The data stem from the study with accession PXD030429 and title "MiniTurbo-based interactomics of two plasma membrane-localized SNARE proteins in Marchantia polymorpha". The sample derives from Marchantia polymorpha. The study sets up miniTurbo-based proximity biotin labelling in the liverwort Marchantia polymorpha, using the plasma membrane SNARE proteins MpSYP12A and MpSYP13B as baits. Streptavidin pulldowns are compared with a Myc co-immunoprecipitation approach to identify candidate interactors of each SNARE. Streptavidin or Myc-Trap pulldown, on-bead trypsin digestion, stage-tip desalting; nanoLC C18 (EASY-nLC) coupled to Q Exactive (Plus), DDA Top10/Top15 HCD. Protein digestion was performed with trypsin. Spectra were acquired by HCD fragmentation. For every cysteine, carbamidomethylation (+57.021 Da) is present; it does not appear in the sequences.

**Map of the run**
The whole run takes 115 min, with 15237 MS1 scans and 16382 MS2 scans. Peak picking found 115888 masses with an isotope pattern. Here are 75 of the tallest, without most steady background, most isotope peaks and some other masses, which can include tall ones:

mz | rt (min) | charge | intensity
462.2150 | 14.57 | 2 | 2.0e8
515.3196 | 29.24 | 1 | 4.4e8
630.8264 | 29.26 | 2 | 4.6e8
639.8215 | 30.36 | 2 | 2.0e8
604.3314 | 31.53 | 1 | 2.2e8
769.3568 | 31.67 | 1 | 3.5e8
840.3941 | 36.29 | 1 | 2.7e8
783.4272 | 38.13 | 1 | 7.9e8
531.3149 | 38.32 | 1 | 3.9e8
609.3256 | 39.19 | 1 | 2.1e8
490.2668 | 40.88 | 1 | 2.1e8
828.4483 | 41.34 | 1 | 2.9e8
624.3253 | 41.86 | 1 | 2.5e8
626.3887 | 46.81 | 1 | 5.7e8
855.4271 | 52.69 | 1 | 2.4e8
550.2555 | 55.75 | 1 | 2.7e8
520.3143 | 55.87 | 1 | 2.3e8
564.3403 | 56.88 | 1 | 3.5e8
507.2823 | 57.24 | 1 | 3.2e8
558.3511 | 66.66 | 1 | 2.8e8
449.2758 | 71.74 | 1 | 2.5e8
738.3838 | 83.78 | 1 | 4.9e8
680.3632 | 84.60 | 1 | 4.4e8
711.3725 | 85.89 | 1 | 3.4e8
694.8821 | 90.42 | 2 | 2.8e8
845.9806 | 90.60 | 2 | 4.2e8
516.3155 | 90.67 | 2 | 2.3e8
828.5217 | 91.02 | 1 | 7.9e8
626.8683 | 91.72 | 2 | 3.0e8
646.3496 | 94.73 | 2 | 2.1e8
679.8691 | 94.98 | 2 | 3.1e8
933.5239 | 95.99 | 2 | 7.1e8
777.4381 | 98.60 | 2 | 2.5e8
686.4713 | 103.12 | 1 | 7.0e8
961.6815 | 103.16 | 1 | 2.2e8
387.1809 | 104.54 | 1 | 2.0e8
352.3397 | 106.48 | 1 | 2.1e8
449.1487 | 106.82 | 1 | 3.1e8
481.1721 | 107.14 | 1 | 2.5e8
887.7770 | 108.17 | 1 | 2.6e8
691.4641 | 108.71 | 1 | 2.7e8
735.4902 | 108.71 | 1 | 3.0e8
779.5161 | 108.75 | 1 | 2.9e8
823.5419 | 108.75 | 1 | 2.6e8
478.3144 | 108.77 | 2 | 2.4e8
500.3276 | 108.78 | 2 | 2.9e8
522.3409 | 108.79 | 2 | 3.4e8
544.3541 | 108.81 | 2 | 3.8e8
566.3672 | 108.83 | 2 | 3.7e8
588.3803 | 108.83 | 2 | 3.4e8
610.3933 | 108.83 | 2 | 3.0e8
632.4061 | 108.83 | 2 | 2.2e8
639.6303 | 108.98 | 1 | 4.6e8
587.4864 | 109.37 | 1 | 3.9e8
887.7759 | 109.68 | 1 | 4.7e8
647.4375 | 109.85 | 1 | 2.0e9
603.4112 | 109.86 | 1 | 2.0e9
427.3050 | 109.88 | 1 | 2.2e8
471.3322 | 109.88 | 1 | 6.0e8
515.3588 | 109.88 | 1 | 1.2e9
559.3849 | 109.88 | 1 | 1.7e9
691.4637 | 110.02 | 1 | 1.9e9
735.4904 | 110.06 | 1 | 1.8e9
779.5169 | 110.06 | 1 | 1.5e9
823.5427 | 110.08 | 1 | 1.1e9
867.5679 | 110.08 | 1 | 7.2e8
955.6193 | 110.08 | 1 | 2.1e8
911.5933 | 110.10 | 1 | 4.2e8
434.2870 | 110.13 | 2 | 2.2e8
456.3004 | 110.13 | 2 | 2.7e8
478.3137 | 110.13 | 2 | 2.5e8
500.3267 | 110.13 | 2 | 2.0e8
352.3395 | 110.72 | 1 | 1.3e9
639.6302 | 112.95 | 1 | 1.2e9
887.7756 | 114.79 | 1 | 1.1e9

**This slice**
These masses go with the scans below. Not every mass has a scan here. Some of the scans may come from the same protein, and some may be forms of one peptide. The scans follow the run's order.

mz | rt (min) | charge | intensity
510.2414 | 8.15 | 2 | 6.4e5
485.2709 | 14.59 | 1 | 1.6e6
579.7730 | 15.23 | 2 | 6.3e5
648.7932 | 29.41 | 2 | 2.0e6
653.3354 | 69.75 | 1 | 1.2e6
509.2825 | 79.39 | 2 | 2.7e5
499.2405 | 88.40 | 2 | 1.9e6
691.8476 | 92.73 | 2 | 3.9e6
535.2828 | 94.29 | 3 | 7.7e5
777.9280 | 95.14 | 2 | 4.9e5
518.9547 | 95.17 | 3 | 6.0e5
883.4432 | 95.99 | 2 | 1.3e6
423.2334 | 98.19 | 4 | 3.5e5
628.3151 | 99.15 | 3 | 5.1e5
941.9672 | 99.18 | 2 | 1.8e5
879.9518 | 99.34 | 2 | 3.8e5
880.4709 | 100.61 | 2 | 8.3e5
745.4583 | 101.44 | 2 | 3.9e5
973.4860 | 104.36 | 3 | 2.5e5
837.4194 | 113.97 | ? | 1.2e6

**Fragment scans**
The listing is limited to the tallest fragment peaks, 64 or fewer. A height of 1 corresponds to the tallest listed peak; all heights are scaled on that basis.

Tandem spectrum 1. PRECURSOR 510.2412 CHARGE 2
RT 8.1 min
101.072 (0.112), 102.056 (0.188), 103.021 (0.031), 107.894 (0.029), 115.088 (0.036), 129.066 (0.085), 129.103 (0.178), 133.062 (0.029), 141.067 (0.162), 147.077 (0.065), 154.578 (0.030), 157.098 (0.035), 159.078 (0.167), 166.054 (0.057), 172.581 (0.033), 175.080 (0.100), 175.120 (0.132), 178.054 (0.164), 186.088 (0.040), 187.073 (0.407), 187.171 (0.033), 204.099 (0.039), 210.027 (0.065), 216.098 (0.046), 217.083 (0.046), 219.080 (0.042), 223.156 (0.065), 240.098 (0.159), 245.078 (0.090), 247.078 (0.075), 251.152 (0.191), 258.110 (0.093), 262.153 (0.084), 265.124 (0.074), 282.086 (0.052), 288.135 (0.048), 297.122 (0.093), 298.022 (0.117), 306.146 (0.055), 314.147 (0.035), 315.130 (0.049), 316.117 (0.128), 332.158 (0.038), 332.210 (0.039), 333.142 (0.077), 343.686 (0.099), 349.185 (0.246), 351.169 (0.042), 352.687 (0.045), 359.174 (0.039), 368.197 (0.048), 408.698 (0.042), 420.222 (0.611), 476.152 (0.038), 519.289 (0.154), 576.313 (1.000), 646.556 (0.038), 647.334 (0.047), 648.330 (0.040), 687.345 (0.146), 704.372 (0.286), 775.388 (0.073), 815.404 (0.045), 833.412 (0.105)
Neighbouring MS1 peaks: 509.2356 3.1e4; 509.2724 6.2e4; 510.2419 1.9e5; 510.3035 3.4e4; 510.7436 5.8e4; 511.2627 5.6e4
ID: ADEQGVASSR
Probability: 0.99
From: AAA+ ATPase domain-containing protein (AXG93_2090s1200, A0A176W9Q2)
Annotation: immonium Q (101.072); immonium E (102.056); internal GV-CO (129.103); internal GV (157.098); a2 (159.078); y1 (175.120); internal QG (186.088); b2 (187.073); internal DE-CO (217.083); internal EQ-H2O (240.098); internal DE (245.078); internal EQ (258.110); y2 (262.153); internal EQG-H2O (297.122); internal EQG (315.130); b3 (316.117); y3-NH3 (332.158); y7-H2O++ (343.686); y3 (349.185); y7++ (352.687); y8-NH3++ (408.698); y4 (420.222); y5 (519.289); y6 (576.313); y7-NH3 (687.345); y7 (704.372); y8-H2O (815.404); y8 (833.412)

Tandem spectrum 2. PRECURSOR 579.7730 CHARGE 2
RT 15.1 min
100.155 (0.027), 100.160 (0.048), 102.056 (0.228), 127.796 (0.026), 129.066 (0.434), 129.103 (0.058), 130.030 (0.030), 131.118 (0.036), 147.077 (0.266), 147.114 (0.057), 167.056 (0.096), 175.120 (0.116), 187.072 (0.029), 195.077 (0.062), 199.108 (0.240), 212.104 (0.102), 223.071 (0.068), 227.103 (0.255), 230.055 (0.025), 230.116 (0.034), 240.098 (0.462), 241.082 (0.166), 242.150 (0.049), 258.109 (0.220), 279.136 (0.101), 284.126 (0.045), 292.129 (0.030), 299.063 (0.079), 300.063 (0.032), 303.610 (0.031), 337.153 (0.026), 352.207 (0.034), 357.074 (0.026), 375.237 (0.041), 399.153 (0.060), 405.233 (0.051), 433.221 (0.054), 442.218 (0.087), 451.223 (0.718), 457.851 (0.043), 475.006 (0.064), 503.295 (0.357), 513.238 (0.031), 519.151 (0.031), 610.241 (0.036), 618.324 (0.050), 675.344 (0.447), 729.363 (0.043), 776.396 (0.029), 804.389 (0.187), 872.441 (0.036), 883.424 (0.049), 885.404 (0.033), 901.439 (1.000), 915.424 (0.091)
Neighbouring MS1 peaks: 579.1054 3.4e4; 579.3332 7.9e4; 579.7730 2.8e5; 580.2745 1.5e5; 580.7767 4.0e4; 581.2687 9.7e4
ID: EQPEGDGATVR
Probability: 0.99
From: Pirin-like protein (Mp_5g19670, A0AAF6BK55)
Annotation: a1 (102.056); internal GA (129.066); y1 (175.120); internal EG (187.072); internal PE-CO (199.108); internal PE (227.103); a2 (230.116); b2-H2O (240.098); b2-NH3 (241.082); b2 (258.109); internal PEG (284.126); b3-H2O (337.153); y3 (375.237); internal PEGD (399.153); y9-H2O++ (442.218); y9++ (451.223); y5 (503.295); y6 (618.324); y7 (675.344); y8 (804.389); y9-H2O (883.424); y9 (901.439)

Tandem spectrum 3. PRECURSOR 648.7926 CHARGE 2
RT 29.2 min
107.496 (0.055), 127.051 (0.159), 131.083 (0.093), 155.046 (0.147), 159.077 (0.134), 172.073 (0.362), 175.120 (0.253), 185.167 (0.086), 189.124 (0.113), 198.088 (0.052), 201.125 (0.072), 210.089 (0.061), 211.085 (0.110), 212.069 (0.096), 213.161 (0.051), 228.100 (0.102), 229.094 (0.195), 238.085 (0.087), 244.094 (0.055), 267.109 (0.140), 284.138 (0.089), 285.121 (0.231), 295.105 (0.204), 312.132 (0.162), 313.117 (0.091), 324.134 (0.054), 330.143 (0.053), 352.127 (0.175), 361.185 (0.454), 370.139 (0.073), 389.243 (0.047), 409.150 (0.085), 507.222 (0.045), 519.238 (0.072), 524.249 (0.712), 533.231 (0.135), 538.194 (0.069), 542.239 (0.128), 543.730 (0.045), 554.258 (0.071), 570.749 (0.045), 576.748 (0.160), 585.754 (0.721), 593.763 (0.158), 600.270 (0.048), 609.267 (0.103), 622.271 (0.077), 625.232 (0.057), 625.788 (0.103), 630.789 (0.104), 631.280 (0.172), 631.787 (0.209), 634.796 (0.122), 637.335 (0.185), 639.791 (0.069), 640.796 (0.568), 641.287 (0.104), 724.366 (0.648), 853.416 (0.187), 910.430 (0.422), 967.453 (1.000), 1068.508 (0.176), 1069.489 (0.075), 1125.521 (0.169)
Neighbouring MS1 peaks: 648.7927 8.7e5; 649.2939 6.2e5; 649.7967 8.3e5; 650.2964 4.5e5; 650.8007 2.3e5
ID: GNGTGGESIYGER
Probability: 0.99
From: Peptidyl-prolyl cis-trans isomerase (AXG93_3932s1030, A0A176VHH1)
Annotation: internal GT-CO (131.083); b2-NH3 (155.046); internal GT (159.077); b2 (172.073); y1 (175.120); internal SI (201.125); b3-H2O (211.085); b3-NH3 (212.069); b3 (229.094); internal GGE (244.094); b4-H2O (312.132); b4-NH3 (313.117); b4 (330.143); y3 (361.185); b5-NH3 (370.139); y4-NH3 (507.222); y4 (524.249); y11-H2O++ (554.258); y5 (637.335); prec-H2O++ (639.791); y6 (724.366); y7 (853.416); y8 (910.430); y9 (967.453); y10 (1068.508); y11 (1125.521)

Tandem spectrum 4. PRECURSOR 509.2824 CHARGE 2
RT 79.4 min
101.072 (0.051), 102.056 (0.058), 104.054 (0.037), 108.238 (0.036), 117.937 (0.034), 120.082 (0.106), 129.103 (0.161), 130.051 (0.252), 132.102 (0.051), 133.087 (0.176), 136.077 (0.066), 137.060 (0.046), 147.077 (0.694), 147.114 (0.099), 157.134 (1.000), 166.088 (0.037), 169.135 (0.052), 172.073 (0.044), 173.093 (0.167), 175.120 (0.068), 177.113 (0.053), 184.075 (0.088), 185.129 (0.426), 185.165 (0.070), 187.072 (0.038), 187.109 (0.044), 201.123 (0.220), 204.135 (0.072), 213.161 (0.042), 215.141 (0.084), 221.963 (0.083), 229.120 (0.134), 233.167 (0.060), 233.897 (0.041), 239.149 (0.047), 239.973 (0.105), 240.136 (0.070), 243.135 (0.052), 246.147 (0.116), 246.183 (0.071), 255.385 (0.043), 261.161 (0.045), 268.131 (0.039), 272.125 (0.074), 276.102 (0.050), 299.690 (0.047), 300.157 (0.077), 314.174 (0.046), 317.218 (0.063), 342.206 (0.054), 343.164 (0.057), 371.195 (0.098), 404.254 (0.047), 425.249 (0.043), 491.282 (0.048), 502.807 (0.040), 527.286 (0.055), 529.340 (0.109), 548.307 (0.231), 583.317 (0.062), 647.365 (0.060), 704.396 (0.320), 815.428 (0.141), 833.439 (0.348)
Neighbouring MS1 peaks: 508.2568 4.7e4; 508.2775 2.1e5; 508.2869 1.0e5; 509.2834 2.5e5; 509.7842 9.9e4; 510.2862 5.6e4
ID: AIEGVGSSLGK
Probability: 0.99
From: Peptidyl-prolyl cis-trans isomerase (AXG93_3932s1030, A0A176VHH1)
Annotation: immonium E (102.056); y1-H2O (129.103); y1 (147.114); a2 (157.134); b2 (185.129); internal EG (187.072); y2-NH3 (187.109); internal SL (201.123); y2 (204.135); internal IE-CO (215.141); internal IE (243.135); y5++ (246.147); internal IEG (300.157); b3 (314.174); y3 (317.218); internal EGVG (343.164); b4 (371.195); y4 (404.254); y5 (491.282); b6 (527.286); y6 (548.307); y8 (704.396); y9-H2O (815.428); y9 (833.439)

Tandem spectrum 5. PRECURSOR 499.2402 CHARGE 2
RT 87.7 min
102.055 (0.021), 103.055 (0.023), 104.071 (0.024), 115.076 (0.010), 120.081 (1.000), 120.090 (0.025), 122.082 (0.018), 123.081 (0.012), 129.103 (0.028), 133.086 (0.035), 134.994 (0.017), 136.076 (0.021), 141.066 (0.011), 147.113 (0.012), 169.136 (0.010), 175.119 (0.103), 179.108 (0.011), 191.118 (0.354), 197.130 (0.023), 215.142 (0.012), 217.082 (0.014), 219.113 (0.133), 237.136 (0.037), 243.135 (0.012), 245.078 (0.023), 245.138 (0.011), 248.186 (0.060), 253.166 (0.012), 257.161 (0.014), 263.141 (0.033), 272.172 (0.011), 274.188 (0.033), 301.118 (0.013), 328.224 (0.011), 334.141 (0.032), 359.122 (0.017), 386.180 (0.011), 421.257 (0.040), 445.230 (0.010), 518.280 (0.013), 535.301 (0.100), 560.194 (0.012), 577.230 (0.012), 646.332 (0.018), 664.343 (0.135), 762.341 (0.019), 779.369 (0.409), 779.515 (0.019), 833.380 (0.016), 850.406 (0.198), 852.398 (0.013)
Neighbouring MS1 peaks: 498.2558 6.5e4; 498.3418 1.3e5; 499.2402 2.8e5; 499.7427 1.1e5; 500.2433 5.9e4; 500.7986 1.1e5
ID: FADENFVR
Probability: 0.99
From: Peptidyl-prolyl cis-trans isomerase (AXG93_3932s1030, A0A176VHH1)
Annotation: immonium E (102.055); immonium F (120.081); y1 (175.119); a2 (191.118); internal DE-CO (217.082); b2 (219.113); internal DE (245.078); y2-NH3 (257.161); y2 (274.188); b3 (334.141); internal DEN (359.122); y3 (421.257); y4 (535.301); b5 (577.230); y5-H2O (646.332); y5 (664.343); y6-NH3 (762.341); y6 (779.369); y7-NH3 (833.380); y7 (850.406)

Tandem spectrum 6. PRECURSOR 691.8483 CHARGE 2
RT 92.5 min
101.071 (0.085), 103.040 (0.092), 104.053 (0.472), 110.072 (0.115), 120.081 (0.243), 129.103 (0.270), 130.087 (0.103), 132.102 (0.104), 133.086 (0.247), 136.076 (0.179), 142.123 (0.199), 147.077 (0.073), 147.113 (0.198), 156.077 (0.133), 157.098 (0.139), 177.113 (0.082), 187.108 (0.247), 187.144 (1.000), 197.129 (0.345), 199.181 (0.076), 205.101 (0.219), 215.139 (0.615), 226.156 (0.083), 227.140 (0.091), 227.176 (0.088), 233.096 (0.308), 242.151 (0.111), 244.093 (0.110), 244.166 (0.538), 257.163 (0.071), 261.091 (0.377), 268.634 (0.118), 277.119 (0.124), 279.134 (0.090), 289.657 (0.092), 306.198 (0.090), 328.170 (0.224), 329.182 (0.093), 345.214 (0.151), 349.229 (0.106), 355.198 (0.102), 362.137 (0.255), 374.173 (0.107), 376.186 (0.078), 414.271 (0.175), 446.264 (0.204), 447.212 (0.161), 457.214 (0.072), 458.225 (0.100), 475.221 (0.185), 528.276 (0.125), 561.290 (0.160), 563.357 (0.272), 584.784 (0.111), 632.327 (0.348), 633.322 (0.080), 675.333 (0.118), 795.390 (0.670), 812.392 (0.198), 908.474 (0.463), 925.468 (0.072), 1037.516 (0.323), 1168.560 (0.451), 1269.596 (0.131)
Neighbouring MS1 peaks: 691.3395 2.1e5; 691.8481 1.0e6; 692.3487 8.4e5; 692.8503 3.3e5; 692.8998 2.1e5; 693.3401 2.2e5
ID: ITMELYADTTPK
Probability: 0.99
From: Peptidyl-prolyl cis-trans isomerase (AXG93_3932s1030, A0A176VHH1)
Annotation: immonium M (104.053); y1-H2O (129.103); y1-NH3 (130.087); immonium Y (136.076); y1 (147.113); a2 (187.144); b2-H2O (197.129); internal TM-CO (205.101); b2 (215.139); y2-H2O (226.156); y2-NH3 (227.140); internal TM (233.096); y2 (244.166); internal ME (261.091); b3-H2O (328.170); y3 (345.214); internal TME (362.137); internal MEL (374.173); y4 (446.264); b4-H2O (457.214); b4 (475.221); y5 (561.290); y10++ (584.784); y6 (632.327); y7 (795.390); y8 (908.474); y9 (1037.516); y10 (1168.560); y11 (1269.596)

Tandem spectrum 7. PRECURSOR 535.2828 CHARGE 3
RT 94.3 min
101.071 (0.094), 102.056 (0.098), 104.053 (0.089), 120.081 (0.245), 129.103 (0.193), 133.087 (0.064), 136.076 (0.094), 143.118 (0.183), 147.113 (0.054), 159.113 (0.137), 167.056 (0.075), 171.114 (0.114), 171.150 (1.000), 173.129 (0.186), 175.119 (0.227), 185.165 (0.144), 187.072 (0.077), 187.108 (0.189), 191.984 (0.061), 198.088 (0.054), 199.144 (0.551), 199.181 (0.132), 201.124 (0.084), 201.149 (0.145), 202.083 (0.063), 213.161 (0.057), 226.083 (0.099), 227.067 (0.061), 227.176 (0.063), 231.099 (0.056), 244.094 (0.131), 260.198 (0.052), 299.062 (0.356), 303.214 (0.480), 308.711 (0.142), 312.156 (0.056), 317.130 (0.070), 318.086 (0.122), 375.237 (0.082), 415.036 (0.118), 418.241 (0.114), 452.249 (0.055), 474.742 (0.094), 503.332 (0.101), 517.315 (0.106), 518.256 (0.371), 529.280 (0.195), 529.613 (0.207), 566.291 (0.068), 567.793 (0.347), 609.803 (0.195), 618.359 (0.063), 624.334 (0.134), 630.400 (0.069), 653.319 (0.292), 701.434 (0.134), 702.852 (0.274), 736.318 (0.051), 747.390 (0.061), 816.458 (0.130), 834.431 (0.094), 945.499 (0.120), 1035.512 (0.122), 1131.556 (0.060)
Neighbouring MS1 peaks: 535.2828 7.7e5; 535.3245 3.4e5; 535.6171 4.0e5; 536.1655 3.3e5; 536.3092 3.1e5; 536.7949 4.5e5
ID: QDIIVSNSEDKSIR
Probability: 0.99
From: Coatomer subunit alpha (AXG93_3671s1210, A0A176WJ72)
Annotation: a1 (101.071); immonium E (102.056); y1 (175.119); b2-H2O (226.083); b2-NH3 (227.067); b2 (244.094); y3 (375.237); b4-H2O (452.249); y8++ (474.742); y4 (503.332); y9++ (518.256); prec-H2O+++ (529.280); prec-H2O+++ 13C (529.613); y10++ (567.793); y5 (618.359); y11++ (624.334); y7 (834.431); y9 (1035.512)

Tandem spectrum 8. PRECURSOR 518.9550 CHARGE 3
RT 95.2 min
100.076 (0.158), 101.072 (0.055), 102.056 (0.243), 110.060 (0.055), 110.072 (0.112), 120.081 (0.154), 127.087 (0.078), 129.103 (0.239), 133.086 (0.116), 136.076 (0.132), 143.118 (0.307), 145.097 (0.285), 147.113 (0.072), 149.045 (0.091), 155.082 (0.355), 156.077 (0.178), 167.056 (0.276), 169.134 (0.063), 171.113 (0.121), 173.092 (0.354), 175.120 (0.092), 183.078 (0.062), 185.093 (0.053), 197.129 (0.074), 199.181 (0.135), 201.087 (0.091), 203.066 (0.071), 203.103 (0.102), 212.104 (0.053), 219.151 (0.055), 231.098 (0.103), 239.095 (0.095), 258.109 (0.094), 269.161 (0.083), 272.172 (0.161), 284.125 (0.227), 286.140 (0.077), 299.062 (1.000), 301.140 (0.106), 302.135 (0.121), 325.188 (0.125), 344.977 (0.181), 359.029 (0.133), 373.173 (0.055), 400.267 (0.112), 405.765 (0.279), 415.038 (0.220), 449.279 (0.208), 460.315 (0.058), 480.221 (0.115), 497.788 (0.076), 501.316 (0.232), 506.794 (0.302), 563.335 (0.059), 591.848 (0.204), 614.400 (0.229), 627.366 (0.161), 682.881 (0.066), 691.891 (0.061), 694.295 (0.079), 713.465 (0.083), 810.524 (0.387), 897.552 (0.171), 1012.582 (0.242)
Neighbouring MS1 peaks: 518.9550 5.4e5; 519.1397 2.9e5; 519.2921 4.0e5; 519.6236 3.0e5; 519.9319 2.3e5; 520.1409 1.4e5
ID: ATEAGIDSPVLTKPR
Probability: 0.99
From: Pirin-like protein (Mp_5g19670, A0AAF6BK55)
Annotation: immonium E (102.056); internal GI-CO (143.118); a2 (145.097); b2-H2O (155.082); internal PV-CO (169.134); internal GI (171.113); b2 (173.092); y1 (175.120); internal EA-H2O (183.078); internal SP (185.093); internal PV (197.129); internal EA (201.087); internal DS (203.066); internal TE-CO (203.103); internal TE (231.098); internal EAG (258.109); y2 (272.172); b3-H2O (284.125); internal GID (286.140); b3 (302.135); b4 (373.173); y3 (400.267); y7++ (405.765); y8++ (449.279); y9-H2O++ (497.788); y4 (501.316); y9++ (506.794); y10++ (563.335); y11++ (591.848); y5 (614.400); y12++ (627.366); y13-H2O++ (682.881); y13++ (691.891); y6 (713.465); y7 (810.524); y8 (897.552); y9 (1012.582)

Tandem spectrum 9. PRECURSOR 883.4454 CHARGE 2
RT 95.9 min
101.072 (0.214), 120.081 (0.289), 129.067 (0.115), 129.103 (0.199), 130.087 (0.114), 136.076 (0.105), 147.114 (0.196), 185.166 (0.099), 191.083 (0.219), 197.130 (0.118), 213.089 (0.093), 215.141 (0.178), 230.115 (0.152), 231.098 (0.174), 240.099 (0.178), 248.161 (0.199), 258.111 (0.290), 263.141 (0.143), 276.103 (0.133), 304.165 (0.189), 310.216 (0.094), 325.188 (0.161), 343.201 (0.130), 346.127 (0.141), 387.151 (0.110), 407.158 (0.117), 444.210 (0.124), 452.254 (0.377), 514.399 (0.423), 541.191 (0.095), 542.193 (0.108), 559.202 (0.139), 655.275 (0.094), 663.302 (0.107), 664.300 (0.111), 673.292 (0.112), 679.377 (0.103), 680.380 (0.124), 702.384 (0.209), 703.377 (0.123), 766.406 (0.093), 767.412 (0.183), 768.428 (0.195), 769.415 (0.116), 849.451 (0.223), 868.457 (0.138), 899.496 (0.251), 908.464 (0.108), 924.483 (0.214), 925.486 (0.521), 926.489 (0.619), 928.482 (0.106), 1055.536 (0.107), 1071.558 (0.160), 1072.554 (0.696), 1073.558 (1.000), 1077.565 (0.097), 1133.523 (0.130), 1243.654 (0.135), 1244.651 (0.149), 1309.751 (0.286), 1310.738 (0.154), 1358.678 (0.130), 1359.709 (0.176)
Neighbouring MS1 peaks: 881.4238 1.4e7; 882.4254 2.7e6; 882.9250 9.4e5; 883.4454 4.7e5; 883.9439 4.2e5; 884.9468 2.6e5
ID: LTQMNTDLFGGGDAVVK
Probability: 0.90
From: Coatomer subunit alpha (AXG93_3671s1210, A0A176WJ72)
Annotation: immonium Q (101.072); immonium F (120.081); y1-H2O (129.103); y1-NH3 (130.087); y1 (147.114); b2-H2O (197.130); b2 (215.141); b3-H2O (325.188); b3 (343.201); y8 (702.384); y9 (849.451); y11 (1077.565)

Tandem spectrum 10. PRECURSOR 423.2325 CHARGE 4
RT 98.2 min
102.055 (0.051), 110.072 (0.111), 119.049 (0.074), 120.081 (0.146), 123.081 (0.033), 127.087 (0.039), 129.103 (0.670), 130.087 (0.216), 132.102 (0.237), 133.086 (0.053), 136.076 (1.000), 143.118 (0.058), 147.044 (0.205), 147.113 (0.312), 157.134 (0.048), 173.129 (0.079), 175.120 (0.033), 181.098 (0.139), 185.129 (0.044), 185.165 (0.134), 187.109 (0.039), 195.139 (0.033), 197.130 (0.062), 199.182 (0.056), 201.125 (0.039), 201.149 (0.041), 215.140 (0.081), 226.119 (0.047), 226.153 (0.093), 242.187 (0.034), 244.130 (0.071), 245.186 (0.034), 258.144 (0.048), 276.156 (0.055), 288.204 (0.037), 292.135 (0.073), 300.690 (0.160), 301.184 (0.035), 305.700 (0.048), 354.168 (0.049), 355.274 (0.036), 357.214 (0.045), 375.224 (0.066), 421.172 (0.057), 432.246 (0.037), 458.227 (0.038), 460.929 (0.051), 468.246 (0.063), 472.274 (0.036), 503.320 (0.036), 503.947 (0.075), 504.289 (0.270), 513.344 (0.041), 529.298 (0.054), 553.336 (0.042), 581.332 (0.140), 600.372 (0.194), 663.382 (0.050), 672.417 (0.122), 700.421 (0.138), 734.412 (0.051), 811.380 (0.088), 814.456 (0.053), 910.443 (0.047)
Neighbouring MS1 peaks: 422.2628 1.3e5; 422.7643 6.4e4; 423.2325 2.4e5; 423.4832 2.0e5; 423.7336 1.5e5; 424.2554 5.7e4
ID: YQELVDKDVPKVEK
Probability: 0.99
From: Pirin-like protein (Mp_5g19670, A0AAF6BK55)
Annotation: immonium E (102.055); y1-H2O (129.103); y1-NH3 (130.087); immonium Y (136.076); y1 (147.113); y2-H2O (258.144); y2 (276.156); y5++ (300.690); y3-H2O (357.214); y3 (375.224); b3 (421.172); internal VDKD (458.227); y4 (503.320); y9++ (529.298); y5 (600.372)

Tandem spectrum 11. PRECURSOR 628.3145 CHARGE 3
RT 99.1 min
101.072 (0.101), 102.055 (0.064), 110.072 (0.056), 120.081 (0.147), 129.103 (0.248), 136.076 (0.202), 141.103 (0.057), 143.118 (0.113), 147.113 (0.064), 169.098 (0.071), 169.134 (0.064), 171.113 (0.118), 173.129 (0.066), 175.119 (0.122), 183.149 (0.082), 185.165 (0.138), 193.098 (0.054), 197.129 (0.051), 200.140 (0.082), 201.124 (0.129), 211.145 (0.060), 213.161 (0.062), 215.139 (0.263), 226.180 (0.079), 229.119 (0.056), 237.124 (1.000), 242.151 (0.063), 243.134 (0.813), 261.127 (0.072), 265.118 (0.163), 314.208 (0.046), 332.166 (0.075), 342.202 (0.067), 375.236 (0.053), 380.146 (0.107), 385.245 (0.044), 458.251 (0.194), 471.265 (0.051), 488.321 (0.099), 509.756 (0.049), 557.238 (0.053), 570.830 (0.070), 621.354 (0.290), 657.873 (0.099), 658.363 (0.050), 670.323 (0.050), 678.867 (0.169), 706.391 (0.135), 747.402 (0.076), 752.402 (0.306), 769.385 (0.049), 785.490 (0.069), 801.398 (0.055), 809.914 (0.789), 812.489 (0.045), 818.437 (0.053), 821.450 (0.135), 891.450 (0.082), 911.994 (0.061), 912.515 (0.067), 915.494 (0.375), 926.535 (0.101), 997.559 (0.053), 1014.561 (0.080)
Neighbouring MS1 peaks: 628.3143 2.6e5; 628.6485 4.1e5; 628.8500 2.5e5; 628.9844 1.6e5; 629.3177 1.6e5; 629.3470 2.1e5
ID: TYDFDTGRDNPLISIR
Probability: 0.99
From: Coatomer subunit alpha (AXG93_3671s1210, A0A176WJ72)
Annotation: immonium F (120.081); immonium Y (136.076); internal IS-CO (173.129); y1 (175.119); internal PL-CO (183.149); internal IS (201.124); internal PL (211.145); a2 (237.124); b2 (265.118); internal LIS (314.208); y3 (375.236); b3 (380.146); y4 (488.321); y10++ (570.830); y11++ (621.354); y12++ (678.867); y13++ (752.402); y14-NH3++ (801.398); y14++ (809.914); y15++ (891.450)
Looks chimeric with: IEVPAWSDLVK [z=2] - y1 (147.113); b2 (243.134); b3 (342.202); y6 (747.402); y8 (915.494); y9 (1014.561)

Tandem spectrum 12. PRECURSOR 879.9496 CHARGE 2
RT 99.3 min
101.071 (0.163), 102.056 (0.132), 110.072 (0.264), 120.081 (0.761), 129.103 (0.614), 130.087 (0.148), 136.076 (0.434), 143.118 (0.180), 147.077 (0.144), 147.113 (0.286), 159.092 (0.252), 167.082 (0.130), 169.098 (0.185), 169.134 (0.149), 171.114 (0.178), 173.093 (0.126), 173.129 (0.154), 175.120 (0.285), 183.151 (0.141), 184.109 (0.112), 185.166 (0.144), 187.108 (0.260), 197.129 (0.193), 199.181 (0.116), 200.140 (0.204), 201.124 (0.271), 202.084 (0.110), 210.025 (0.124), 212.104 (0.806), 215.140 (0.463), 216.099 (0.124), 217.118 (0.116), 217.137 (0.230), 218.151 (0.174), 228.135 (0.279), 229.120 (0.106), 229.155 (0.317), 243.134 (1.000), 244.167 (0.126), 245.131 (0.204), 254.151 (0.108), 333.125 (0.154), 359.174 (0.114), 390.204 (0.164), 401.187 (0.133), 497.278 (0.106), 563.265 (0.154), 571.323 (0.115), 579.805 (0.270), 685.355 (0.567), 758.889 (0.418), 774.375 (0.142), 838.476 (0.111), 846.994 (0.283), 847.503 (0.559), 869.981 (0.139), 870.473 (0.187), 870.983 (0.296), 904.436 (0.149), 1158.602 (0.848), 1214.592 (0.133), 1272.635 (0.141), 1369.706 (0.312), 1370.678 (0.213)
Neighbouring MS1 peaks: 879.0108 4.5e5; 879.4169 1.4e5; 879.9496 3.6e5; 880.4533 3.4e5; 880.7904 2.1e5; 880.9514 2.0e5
ID: unassigned

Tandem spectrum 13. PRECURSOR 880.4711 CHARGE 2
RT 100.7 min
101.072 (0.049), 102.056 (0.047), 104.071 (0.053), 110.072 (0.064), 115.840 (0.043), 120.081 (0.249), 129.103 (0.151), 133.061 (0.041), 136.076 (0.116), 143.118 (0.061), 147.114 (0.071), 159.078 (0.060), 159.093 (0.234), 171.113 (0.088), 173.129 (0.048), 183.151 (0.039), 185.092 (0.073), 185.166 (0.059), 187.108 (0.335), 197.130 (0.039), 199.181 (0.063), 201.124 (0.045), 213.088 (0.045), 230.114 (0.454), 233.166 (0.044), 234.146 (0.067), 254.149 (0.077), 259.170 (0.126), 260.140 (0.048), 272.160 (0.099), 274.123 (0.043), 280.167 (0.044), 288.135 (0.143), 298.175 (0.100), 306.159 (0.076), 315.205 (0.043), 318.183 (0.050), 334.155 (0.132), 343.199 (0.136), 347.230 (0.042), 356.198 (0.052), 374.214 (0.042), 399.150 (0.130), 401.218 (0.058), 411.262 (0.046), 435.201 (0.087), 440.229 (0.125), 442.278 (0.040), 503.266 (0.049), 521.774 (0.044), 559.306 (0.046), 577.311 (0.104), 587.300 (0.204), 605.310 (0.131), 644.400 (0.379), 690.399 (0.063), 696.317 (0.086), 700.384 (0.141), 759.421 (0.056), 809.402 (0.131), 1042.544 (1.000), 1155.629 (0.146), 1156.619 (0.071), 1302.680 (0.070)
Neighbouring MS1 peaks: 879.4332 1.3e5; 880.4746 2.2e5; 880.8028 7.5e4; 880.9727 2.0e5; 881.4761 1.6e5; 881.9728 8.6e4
ID: GLTWFIPGEDPSLISK
Probability: 0.99
From: AAA+ ATPase domain-containing protein (AXG93_2090s1200, A0A176W9Q2)
Annotation: immonium E (102.056); immonium F (120.081); y1-H2O (129.103); a2 (143.118); y1 (147.114); immonium W (159.093); b2 (171.113); internal SL-CO (173.129); internal PS (185.092); internal SL (201.124); internal DP (213.088); y2 (234.146); b3-H2O (254.149); internal TW-CO (260.140); b3 (272.160); internal PSL-H2O (280.167); internal TW (288.135); internal PSL (298.175); internal WF-CO (306.159); internal WF (334.155); y3 (347.230); internal PGED (399.150); internal LTW (401.218); internal PSLI (411.262); internal TWF (435.201); b4-H2O (440.229); y10++ (521.774); a5 (577.311); b5-H2O (587.300); b5 (605.310); y6 (644.400); b6-H2O (700.384); y7 (759.421); y10 (1042.544); y11 (1155.629)

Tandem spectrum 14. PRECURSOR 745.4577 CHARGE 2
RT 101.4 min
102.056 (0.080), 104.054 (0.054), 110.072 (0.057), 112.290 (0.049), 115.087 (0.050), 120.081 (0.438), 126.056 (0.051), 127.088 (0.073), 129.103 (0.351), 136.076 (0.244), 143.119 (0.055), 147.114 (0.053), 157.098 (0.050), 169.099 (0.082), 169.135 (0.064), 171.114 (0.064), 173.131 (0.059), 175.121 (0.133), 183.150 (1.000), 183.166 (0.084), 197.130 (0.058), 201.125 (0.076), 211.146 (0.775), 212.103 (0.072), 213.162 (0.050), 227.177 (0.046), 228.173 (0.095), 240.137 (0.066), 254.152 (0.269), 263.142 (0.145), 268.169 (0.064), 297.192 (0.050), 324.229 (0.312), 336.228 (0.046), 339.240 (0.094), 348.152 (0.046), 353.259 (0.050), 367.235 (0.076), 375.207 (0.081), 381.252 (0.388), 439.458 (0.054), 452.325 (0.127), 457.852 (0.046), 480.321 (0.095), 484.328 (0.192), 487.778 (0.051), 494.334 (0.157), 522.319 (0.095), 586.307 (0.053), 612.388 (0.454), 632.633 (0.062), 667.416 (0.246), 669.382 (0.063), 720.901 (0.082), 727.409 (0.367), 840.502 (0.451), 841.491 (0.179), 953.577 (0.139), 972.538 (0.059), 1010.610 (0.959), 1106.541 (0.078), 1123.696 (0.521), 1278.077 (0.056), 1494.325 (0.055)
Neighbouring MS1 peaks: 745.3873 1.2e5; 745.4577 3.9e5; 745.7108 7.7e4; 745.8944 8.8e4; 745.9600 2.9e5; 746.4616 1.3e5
ID: GVPILGIIDQPVLR
Probability: 0.99
From: histidinol-phosphatase (AXG93_59s1040, A0A176W2K3)
Annotation: a2 (129.103); internal LG-CO (143.119); b2 (157.098); internal VP-CO (169.135); internal LG (171.114); y1 (175.121); internal PI-CO (183.150); internal VP (197.130); internal PI (211.146); internal VL (213.162); internal IL (227.177); b3 (254.152); internal PIL (324.229); a4 (339.240); b4 (367.235); internal PILG (381.252); a5 (452.325); b5 (480.321); y4 (484.328); internal PILGI (494.334); y5 (612.388); y12++ (667.416); y6 (727.409); y7 (840.502); y8 (953.577); y9 (1010.610); y10 (1123.696)

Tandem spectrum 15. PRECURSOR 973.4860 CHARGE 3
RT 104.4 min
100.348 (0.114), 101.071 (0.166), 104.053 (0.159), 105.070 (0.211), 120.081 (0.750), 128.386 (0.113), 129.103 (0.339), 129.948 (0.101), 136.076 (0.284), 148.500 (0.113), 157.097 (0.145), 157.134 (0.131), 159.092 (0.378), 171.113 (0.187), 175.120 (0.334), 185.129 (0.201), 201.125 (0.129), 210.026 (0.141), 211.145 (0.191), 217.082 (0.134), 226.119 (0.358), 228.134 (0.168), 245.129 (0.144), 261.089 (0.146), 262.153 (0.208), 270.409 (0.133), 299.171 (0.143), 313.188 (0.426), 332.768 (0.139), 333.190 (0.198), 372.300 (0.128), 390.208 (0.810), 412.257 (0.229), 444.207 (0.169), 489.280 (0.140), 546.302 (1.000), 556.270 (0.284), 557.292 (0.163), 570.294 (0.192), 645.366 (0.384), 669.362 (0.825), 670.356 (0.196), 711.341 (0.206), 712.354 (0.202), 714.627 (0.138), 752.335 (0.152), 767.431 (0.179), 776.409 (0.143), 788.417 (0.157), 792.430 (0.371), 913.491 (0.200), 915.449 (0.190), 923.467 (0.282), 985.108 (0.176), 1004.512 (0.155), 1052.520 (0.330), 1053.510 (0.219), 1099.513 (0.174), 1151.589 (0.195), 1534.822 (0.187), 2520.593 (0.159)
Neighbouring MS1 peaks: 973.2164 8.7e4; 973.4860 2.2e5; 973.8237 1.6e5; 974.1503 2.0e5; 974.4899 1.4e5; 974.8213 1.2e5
ID: AIAGEAGVPFFSISGSEFVEMFVGVGASR
Probability: 0.99
From: AAA+ ATPase domain-containing protein (AXG93_2090s1200, A0A176W9Q2)
Annotation: immonium M (104.053); immonium F (120.081); internal GV-CO (129.103); internal GV (157.097); a2 (157.134); y1 (175.120); b2 (185.129); internal SI (201.125); internal SE (217.082); internal AGV (228.134); y2-NH3 (245.129); internal EM (261.089); y2 (262.153); b4 (313.188); y3 (333.190); y4 (390.208); y5 (489.280); y6 (546.302); b7 (570.294); y7 (645.366); b8 (669.362); y8 (792.430); b10 (913.491); y9 (923.467); y10 (1052.520); y11 (1151.589)

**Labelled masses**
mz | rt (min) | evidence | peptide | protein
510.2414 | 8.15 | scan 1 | ADEQGVASSR | AAA+ ATPase domain-containing protein (A0A176W9Q2)
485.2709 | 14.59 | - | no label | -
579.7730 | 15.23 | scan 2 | EQPEGDGATVR | Pirin-like protein (A0AAF6BK55)
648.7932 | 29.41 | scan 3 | GNGTGGESIYGER | Peptidyl-prolyl cis-trans isomerase (A0A176VHH1)
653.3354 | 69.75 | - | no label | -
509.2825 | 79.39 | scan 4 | AIEGVGSSLGK | Peptidyl-prolyl cis-trans isomerase (A0A176VHH1)
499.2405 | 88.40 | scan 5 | FADENFVR | Peptidyl-prolyl cis-trans isomerase (A0A176VHH1)
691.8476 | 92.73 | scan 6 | ITMELYADTTPK | Peptidyl-prolyl cis-trans isomerase (A0A176VHH1)
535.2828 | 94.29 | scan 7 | QDIIVSNSEDKSIR | Coatomer subunit alpha (A0A176WJ72)
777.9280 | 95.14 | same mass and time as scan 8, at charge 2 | ATEAGIDSPVLTKPR | Pirin-like protein (A0AAF6BK55)
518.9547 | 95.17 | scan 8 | ATEAGIDSPVLTKPR | Pirin-like protein (A0AAF6BK55)
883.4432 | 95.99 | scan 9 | LTQMNTDLFGGGDAVVK | Coatomer subunit alpha (A0A176WJ72)
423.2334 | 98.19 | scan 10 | YQELVDKDVPKVEK | Pirin-like protein (A0AAF6BK55)
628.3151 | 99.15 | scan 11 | TYDFDTGRDNPLISIR | Coatomer subunit alpha (A0A176WJ72)
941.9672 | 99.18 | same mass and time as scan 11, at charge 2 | TYDFDTGRDNPLISIR | Coatomer subunit alpha (A0A176WJ72)
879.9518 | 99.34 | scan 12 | no label | -
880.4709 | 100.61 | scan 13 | GLTWFIPGEDPSLISK | AAA+ ATPase domain-containing protein (A0A176W9Q2)
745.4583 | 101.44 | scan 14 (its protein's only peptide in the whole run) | GVPILGIIDQPVLR | histidinol-phosphatase (A0A176W2K3) (rests on one peptide)
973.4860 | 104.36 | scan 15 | AIAGEAGVPFFSISGSEFVEMFVGVGASR | AAA+ ATPase domain-containing protein (A0A176W9Q2)
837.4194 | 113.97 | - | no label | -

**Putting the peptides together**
- Scans 1, 13 and 15: 3 peptides of AAA+ ATPase domain-containing protein (AXG93_2090s1200, A0A176W9Q2). These scans cover residues 93-102, 290-318 and 529-544 of its 698 residues.
- Scans 2, 8 and 10: 3 peptides of Pirin-like protein (Mp_5g19670, A0AAF6BK55). These scans cover residues 77-91, 101-111 and 216-229 of its 375 residues.
- Scans 3, 4, 5 and 6: 4 peptides of Peptidyl-prolyl cis-trans isomerase (AXG93_3932s1030, A0A176VHH1). These scans cover residues 23-34, 80-100 and 151-161 of its 175 residues.
- Scans 7, 9 and 11: 3 peptides of Coatomer subunit alpha (AXG93_3671s1210, A0A176WJ72). These scans cover residues 181-197, 260-273 and 342-357 of its 1264 residues.